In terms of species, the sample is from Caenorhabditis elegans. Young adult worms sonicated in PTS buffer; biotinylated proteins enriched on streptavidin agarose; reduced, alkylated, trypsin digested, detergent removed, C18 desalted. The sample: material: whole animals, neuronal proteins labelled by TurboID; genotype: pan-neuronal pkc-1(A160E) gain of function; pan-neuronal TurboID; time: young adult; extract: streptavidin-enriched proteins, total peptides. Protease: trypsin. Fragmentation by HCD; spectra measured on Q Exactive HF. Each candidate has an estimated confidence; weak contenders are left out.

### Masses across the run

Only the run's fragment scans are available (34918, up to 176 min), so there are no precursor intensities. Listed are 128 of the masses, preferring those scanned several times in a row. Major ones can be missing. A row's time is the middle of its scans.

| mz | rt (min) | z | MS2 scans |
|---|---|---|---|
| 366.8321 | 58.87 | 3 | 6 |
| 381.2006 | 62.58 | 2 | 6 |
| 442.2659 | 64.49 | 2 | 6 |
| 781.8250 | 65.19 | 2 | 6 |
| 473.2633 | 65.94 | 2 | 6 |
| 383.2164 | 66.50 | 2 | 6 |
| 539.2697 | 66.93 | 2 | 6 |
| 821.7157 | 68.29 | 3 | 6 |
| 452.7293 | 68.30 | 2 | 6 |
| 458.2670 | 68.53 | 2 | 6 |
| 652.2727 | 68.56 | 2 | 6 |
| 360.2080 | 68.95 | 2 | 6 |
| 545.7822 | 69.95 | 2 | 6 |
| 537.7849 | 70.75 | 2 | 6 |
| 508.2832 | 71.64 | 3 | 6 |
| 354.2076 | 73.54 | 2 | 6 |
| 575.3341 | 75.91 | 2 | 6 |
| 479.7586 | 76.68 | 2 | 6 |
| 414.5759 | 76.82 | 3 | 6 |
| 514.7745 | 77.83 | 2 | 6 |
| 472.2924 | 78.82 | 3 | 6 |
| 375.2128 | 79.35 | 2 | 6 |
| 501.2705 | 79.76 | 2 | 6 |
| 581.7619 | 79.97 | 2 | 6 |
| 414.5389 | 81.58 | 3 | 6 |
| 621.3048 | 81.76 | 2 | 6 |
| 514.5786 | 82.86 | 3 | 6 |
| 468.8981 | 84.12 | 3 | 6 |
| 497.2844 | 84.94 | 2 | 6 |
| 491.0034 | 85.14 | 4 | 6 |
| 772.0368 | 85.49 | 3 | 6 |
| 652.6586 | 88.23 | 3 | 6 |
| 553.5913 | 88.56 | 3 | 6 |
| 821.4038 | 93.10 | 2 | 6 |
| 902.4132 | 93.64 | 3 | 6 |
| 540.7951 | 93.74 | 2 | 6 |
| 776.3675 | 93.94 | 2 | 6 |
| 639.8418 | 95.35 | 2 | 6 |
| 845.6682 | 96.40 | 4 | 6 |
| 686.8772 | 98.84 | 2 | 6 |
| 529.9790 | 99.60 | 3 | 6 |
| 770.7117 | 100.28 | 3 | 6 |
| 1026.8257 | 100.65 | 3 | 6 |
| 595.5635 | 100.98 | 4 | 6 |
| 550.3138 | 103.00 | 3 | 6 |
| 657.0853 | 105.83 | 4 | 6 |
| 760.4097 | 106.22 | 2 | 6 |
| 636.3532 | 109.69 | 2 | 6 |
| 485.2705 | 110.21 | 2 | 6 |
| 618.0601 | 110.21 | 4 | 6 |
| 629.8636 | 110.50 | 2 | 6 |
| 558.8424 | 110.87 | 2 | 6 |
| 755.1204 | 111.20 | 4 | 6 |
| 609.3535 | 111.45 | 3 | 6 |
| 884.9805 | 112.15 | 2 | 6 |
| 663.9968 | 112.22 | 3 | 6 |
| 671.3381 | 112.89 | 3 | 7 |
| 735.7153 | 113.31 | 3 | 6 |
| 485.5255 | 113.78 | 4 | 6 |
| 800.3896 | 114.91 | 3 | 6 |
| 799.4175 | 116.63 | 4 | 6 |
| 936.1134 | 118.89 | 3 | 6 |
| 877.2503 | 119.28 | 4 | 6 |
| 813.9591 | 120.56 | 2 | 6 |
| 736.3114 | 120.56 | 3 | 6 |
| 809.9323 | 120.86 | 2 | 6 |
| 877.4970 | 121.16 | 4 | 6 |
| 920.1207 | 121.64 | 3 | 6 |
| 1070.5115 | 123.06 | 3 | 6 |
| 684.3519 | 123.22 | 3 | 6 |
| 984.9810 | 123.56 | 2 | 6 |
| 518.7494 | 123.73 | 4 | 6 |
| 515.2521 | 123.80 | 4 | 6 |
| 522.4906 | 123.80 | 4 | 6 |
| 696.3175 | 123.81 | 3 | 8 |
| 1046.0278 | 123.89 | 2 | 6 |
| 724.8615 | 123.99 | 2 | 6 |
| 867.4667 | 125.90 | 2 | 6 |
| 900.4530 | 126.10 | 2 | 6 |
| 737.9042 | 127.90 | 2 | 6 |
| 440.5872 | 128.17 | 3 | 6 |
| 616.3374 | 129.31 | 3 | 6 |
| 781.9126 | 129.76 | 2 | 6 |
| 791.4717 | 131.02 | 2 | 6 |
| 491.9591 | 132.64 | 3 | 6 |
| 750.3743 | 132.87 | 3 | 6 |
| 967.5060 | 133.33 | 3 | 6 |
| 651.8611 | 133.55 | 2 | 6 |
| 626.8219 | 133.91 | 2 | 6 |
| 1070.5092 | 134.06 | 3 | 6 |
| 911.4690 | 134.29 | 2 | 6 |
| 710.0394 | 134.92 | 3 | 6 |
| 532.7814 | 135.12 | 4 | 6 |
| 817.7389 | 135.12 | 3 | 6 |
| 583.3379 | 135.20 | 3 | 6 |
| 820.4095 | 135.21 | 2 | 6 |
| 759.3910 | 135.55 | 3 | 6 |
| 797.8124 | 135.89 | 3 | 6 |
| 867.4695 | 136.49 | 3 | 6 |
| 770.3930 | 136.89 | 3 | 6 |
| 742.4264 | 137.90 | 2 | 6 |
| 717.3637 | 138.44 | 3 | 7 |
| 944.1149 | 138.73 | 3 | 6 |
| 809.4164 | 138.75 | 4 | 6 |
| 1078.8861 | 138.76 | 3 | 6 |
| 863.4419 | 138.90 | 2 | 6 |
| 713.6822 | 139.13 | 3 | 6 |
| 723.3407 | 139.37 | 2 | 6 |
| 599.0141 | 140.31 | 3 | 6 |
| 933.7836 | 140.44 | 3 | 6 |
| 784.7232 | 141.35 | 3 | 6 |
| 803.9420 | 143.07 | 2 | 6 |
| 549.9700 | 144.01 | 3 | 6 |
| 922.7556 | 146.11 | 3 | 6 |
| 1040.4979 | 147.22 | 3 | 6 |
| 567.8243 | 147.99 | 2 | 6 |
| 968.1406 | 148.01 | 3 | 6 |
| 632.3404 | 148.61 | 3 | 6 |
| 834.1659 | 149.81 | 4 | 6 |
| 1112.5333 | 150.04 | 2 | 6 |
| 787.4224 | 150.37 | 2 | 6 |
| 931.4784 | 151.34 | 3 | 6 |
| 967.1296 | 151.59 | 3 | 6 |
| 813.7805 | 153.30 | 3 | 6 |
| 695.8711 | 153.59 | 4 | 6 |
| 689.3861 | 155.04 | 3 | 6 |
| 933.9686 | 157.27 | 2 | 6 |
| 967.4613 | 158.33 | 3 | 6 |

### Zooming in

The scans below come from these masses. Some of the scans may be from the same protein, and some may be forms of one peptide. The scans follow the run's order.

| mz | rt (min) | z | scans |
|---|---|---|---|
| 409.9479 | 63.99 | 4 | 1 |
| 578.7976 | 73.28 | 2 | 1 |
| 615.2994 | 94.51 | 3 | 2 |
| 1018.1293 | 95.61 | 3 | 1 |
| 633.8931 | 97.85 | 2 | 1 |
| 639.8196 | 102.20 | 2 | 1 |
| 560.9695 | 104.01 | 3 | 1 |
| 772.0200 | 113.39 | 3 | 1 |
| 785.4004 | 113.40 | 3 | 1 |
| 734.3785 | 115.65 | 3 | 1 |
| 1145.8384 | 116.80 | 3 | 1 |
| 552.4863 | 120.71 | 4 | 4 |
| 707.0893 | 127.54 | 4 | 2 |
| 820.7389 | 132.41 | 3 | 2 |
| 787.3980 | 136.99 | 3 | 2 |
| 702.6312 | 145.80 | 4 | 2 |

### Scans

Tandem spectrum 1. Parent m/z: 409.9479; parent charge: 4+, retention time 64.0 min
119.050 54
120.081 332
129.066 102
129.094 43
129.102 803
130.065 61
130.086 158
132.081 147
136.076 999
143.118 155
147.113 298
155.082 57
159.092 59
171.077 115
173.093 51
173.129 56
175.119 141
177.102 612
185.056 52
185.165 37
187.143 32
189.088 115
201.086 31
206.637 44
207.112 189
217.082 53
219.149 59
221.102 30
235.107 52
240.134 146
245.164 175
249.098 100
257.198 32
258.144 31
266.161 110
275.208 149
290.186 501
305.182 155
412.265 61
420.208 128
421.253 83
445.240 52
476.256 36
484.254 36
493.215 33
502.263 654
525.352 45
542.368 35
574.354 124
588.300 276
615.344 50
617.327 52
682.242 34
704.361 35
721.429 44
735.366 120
Candidates:
#1 TDNEHWEAEIHKK - 0.80
#2 none of these - 0.20
Protein: L-lactate dehydrogenase (ldh-1, Q27888), if the peptide is right
Matched peaks: y1-H2O = 129.10 | y1 = 147.11 | y1-NH3 = 130.09 | y2 = 275.21 | a2 = 189.09 | y3 = 412.27 | W immonium = 159.09 | b2 = 217.08 | y4 = 525.35 | y3^2 = 206.64 | y2-H2O = 257.20

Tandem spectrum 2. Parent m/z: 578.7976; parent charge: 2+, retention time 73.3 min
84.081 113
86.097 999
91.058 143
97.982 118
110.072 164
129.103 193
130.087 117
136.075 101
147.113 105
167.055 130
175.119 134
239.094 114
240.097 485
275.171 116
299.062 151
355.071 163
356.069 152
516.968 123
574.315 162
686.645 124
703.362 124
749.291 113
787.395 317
Candidates:
#1 (-17.03)-QQLTEAEVQK - 0.99
Protein: L-lactate dehydrogenase (ldh-1, Q27888)
Matched peaks: L/I immonium = 86.10 | b2 = 240.10 | y7-NH3 = 787.40 | y1-H2O = 129.10 | y5 = 574.32 | y6 = 703.36 | y1-NH3 = 130.09 | y2 = 275.17 | K-NH3 immonium = 84.08 | y1 = 147.11

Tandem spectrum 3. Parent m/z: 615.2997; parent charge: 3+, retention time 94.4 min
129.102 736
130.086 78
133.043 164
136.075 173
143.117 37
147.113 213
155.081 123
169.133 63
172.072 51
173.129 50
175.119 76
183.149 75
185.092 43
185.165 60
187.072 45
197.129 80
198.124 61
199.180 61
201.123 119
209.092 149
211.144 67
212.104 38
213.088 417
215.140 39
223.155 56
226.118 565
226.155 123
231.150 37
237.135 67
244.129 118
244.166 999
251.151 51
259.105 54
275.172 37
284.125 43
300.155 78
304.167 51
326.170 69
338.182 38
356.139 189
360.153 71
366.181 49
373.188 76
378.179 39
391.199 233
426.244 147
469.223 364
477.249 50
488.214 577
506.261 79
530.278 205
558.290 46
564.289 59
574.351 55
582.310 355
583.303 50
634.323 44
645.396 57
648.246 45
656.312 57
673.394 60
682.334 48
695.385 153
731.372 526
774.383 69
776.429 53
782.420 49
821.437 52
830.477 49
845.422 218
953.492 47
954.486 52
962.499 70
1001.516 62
Candidates:
#1 MSHLILSGNC(+57.02)PQFDPK - 0.99
Protein: Acetyl-CoA hydrolase (CELE_ZK1320.9, Q09657)
Matched peaks: y2 = 244.17 | y1-H2O = 129.10 | int PQFD = 488.21 | y6 = 731.37 | b4 = 469.22 | b5 = 582.31 | y1 = 147.11 | b3 = 356.14 | C(cam) immonium = 133.04 | b6 = 695.39 | y2-H2O = 226.16 | y4 = 506.26 | y1-NH3 = 130.09 | int PQF = 373.19 | int FDP = 360.15 | b5-H2O = 564.29 | int SGN = 259.11 | b8-H2O = 821.44 | b9^2 = 477.25 | b7 = 782.42 | b9 = 953.49 | y5 = 634.32 | int SHL = 338.18

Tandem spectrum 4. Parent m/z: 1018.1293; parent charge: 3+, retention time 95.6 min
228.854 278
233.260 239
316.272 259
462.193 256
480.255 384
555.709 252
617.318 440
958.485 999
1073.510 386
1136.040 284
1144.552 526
Candidates:
#1 ATYGSAAC(+57.02)IDGAQTQGENIADNGGIHSAFR - 0.60
#2 none of these - 0.40
Protein: Peptidase_M13_N domain-containing protein (nep-17, O45569), if the peptide is right
Matched peaks: y9 = 958.49 | y11 = 1144.55 | y5 = 617.32 | y10 = 1073.51 | y4 = 480.26 | y22^2 = 1136.04 | b5-H2O = 462.19

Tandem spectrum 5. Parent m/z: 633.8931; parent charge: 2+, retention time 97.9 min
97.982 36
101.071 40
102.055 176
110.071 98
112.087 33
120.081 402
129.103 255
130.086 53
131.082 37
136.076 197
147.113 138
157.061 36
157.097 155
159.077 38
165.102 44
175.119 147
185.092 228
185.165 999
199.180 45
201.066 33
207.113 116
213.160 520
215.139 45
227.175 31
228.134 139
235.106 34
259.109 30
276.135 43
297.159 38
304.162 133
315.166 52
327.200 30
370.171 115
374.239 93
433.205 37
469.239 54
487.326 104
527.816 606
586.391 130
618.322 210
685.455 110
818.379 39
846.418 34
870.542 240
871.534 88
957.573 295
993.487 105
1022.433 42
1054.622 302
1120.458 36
Candidates:
#1 VLPSGQVVLGGIK - 0.65
#2 VLPSGQVVLGGLK - 0.30
Protein: glutamine--fructose-6-phosphate transaminase (isomerizing) (gfat-1, Q19130)
Matched peaks (best match): a2 = 185.17 | y11^2 = 527.82 | b2 = 213.16 | y11 = 1054.62 | y10 = 957.57 | y1-H2O = 129.10 | y9 = 870.54 | int PS = 185.09 | int PS-CO = 157.10 | int QV = 228.13 | y1 = 147.11 | y6 = 586.39 | int PSGQ = 370.17 | y7 = 685.46 | y5 = 487.33 | y4 = 374.24 | int PSGQV = 469.24 | y1-NH3 = 130.09 | Q immonium = 101.07 | int QVV = 327.20

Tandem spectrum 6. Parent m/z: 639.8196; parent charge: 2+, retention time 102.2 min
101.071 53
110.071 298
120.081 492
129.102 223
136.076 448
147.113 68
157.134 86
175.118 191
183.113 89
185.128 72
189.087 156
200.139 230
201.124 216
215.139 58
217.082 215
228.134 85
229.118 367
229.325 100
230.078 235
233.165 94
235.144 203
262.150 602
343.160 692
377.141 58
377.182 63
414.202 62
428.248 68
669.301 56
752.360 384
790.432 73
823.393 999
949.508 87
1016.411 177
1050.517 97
Candidates:
#1 IDNIALFDDSR - 0.99
Protein: Zinc Finger and Homeobox (zfh-2, V6CLN5)
Matched peaks: y7 = 823.39 | b3 = 343.16 | y2 = 262.15 | F immonium = 120.08 | y6 = 752.36 | b2 = 229.12 | int DN = 230.08 | int NI-CO = 200.14 | a2 = 201.12 | y1 = 175.12 | y9 = 1050.52 | int IA-CO = 157.13 | int NI = 228.13 | int IA = 185.13

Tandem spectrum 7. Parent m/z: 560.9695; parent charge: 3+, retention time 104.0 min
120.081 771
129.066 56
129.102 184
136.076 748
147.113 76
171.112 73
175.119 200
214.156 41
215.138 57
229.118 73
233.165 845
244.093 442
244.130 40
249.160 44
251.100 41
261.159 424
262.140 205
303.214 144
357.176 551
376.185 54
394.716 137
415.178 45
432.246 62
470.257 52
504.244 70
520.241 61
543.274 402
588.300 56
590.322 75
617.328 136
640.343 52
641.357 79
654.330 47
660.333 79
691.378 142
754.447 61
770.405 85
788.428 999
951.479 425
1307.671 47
Candidates:
#1 LFIDQIYPTATDRK - 0.99
Protein: Peptidase_M13_N domain-containing protein (nep-17, O45569)
Matched peaks: y7 = 788.43 | a2 = 233.17 | F immonium = 120.08 | Y immonium = 136.08 | int IDQ = 357.18 | int DQ = 244.09 | y8 = 951.48 | b2 = 261.16 | y1-H2O = 129.10 | y2 = 303.21 | y6 = 691.38 | y7^2 = 394.72 | b5 = 617.33 | y7-H2O = 770.41 | y1 = 147.11 | y5 = 590.32 | int ID = 229.12 | int FIDQ = 504.24 | int DQIY = 520.24 | y10-NH3^2 = 588.30 | int FID = 376.19 | int IDQI = 470.26 | y11 = 1307.67 | y11^2 = 654.33

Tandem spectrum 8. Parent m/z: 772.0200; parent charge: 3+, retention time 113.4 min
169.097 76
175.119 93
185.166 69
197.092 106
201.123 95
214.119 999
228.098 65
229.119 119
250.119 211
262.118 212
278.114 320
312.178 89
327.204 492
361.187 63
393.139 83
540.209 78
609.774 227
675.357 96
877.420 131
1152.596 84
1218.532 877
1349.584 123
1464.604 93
Candidates:
#1 VNIVFNYDMPEDSDSYLHR - 0.99
Protein: Spliceosome RNA helicase DDX39B homolog (hel-1, Q18212)
Matched peaks: b2 = 214.12 | y10 = 1218.53 | b3 = 327.20 | int NY = 278.11 | y10^2 = 609.77 | int FN = 262.12 | int NY-CO = 250.12 | y7 = 877.42 | y11 = 1349.58 | b2-NH3 = 197.09 | y5 = 675.36 | y1 = 175.12 | y12 = 1464.60 | y2 = 312.18 | int NYD = 393.14 | int FNYD = 540.21 | int VFN = 361.19

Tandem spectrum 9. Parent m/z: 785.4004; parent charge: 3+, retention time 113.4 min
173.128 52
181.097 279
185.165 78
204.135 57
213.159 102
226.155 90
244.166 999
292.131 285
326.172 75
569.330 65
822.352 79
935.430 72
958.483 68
Candidates:
#1 YQENAEALQHVLFNQPIDPK - 0.60
#2 none of these - 0.40
Protein: glucuronosyltransferase (ugt-12, O01614), if the peptide is right
Matched peaks: y2 = 244.17 | b2 = 292.13 | int VL = 213.16 | y2-H2O = 226.16 | int VL-CO = 185.17 | int PID = 326.17 | y8 = 958.48 | y5 = 569.33

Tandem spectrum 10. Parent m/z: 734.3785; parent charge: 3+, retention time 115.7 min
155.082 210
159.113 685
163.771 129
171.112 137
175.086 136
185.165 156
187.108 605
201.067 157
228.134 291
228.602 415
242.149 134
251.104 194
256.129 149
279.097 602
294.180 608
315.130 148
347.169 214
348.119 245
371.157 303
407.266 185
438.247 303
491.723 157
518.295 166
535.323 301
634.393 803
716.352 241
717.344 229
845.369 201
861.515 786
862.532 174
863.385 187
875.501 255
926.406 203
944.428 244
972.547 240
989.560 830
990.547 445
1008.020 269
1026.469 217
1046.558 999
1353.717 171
Candidates:
#1 VSPGTDKYNSYQQVVQLFK - 0.90
Protein: Peptidase_M13_N domain-containing protein (nep-17, O45569)
Matched peaks: y5 = 634.39 | y7 = 861.52 | a2 = 159.11 | y2 = 294.18 | b2 = 187.11 | int PGTD = 371.16 | y4 = 535.32 | int QV = 228.13 | y17^2 = 1008.02 | y8-NH3 = 972.55 | int PG = 155.08 | int SY = 251.10 | y3 = 407.27 | y11 = 1353.72 | y4-NH3 = 518.30 | int PGT = 256.13 | int QL = 242.15

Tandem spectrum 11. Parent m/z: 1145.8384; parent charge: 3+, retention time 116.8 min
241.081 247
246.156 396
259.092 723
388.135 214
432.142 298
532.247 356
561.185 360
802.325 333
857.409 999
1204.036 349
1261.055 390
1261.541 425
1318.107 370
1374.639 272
Candidates:
#1 (+42.01)-MEEEQLLDYEEEQEEIQDKQPEVGGGDAR - 0.90
Protein: Spliceosome RNA helicase DDX39B homolog (hel-1, Q18212)
Matched peaks: y9 = 857.41 | int EE = 259.09 | y2 = 246.16 | y22^2 = 1261.06 | b4 = 561.19 | y6 = 532.25 | b6 = 802.33 | b3 = 432.14 | int EE-H2O = 241.08 | int EEE = 388.14

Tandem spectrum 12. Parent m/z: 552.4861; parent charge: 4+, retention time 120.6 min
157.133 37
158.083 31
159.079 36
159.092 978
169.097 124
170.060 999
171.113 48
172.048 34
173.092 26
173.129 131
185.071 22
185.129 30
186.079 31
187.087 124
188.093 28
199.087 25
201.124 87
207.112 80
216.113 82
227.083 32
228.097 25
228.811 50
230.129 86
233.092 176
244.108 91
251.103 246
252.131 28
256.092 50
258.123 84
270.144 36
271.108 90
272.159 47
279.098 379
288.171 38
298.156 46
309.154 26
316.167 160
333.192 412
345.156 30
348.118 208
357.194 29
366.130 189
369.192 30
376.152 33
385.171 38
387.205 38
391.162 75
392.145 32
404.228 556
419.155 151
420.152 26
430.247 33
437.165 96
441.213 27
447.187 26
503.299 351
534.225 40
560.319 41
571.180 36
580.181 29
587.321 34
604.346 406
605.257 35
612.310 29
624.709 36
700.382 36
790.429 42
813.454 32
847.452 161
Candidates: no reliable match

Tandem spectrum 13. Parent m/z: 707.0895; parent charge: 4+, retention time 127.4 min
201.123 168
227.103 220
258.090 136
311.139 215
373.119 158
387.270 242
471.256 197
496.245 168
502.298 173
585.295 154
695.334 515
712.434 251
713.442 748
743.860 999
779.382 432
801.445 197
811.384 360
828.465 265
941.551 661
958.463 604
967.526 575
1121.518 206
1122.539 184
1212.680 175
Candidates:
#1 KIDNNPEFYFAPC(+57.02)DFTNHIDIVR - 0.99
Protein: Acetyl-CoA hydrolase (CELE_ZK1320.9, Q09657)
Matched peaks: y12^2 = 743.86 | b8 = 958.46 | y8 = 967.53 | y11^2 = 695.33 | y13^2 = 779.38 | b7 = 811.38 | y3 = 387.27 | int PE = 227.10 | int FY = 311.14 | b9 = 1121.52 | b4 = 471.26 | y4 = 502.30 | y12^3 = 496.25 | int PC(+57.02)D = 373.12 | b5 = 585.30 | int PC(+57.02) = 258.09

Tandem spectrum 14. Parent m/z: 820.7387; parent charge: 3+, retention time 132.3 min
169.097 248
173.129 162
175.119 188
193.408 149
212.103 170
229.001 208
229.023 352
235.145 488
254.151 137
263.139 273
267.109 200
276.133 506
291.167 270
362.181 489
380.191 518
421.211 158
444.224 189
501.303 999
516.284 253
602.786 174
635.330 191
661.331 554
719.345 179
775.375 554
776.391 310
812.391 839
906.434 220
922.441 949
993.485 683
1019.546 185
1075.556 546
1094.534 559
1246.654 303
Candidates:
#1 VYGTIQNFPAFQTAFNC(+57.02)PLGSK - 0.90
Protein: Peptidase_M13_N domain-containing protein (nep-17, O45569)
Matched peaks: y5 = 501.30 | y8 = 922.44 | y9 = 993.49 | y10 = 1094.53 | y7 = 775.38 | y6 = 661.33 | int FQ = 276.13 | a2 = 235.15 | b7 = 776.39 | b2 = 263.14 | y3 = 291.17 | b5-H2O = 516.28 | int PA = 169.10 | b8-NH3 = 906.43 | int PAFQ = 444.22 | y11-H2O^2 = 602.79 | b4 = 421.21

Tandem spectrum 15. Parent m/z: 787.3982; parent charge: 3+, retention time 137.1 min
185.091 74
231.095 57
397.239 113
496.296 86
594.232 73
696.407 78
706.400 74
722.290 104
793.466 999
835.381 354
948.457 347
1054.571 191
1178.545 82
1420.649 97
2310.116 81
Candidates:
#1 C(+39.99)EALHQLLTEQNFPSIAIHR - 0.70
#2 none of these - 0.30
Protein: Spliceosome RNA helicase DDX39B homolog (hel-1, Q18212), if the peptide is right
Matched peaks: y7 = 793.47 | b7 = 835.38 | b8 = 948.46 | y9 = 1054.57 | y7^2 = 397.24 | b6 = 722.29 | b12 = 1420.65 | y4 = 496.30 | b10 = 1178.55 | y6 = 696.41 | int PS = 185.09 | b5 = 594.23 | int TE = 231.10

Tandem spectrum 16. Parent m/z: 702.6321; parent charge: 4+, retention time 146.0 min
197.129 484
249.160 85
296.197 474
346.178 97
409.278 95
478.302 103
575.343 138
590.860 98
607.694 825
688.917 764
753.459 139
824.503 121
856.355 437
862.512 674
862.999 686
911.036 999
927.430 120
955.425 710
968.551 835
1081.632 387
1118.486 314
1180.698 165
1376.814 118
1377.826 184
Candidates:
#1 GFHGINDDVYLSLPVVLGSAGLTHVVK - 0.90
Protein: L-lactate dehydrogenase (ldh-1, Q27888)
Matched peaks: y10 = 968.55 | y14^2 = 688.92 | b9 = 955.43 | int PV = 197.13 | int PVV = 296.20 | b8 = 856.36 | y11 = 1081.63 | b10 = 1118.49 | y14+i = 1377.83 | y12 = 1180.70 | y7 = 753.46 | y8 = 824.50 | a9 = 927.43 | y14 = 1376.81 | y12^2 = 590.86 | int LPVV = 409.28

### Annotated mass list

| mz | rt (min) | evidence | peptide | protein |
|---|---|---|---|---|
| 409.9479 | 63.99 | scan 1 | TDNEHWEAEIHKK (uncertain) | ldh-1, if the peptide is right |
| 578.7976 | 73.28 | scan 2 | (-17.03)-QQLTEAEVQK | ldh-1 |
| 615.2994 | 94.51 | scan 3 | MSHLILSGNC(+57.02)PQFDPK | Acetyl-CoA hydrolase (Q09657) |
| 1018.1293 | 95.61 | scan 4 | ATYGSAAC(+57.02)IDGAQTQGENIADNGGIHSAFR (uncertain) | nep-17, if the peptide is right |
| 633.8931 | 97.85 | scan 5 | VLPSGQVVLGGIK (I or L uncertain) | gfat-1 |
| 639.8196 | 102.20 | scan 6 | IDNIALFDDSR | zfh-2 |
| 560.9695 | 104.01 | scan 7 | LFIDQIYPTATDRK | nep-17 |
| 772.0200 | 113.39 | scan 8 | VNIVFNYDMPEDSDSYLHR | hel-1 |
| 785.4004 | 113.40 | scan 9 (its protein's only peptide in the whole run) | YQENAEALQHVLFNQPIDPK (uncertain) | ugt-12, if the peptide is right (rests on one peptide) |
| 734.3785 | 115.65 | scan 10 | VSPGTDKYNSYQQVVQLFK | nep-17 |
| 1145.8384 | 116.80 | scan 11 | (+42.01)-MEEEQLLDYEEEQEEIQDKQPEVGGGDAR | hel-1 |
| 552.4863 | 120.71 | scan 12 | unknown | - |
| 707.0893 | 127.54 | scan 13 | KIDNNPEFYFAPC(+57.02)DFTNHIDIVR | Acetyl-CoA hydrolase (Q09657) |
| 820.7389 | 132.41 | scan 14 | VYGTIQNFPAFQTAFNC(+57.02)PLGSK | nep-17 |
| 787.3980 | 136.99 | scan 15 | C(+39.99)EALHQLLTEQNFPSIAIHR (uncertain) | hel-1, if the peptide is right |
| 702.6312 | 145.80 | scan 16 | GFHGINDDVYLSLPVVLGSAGLTHVVK | ldh-1 |

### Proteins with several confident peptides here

- Scans 2 and 16: 2 peptides of L-lactate dehydrogenase (ldh-1, Q27888). These scans cover residues 280-316 of its 333 residues. Scan 1 may belong here too.
- Scans 3 and 13: 2 peptides of Acetyl-CoA hydrolase (CELE_ZK1320.9, Q09657). These scans cover residues 88-103 and 315-337 of its 472 residues.
- Scans 7, 10 and 14: 3 peptides of Peptidase_M13_N domain-containing protein (nep-17, O45569). These scans cover residues 87-105, 496-509 and 1552-1573 of its 1589 residues. Scan 4 may belong here too.
- Scans 8 and 11: 2 peptides of Spliceosome RNA helicase DDX39B homolog (hel-1, Q18212). These scans cover residues 1-29 and 352-370 of its 425 residues. Scan 15 may belong here too.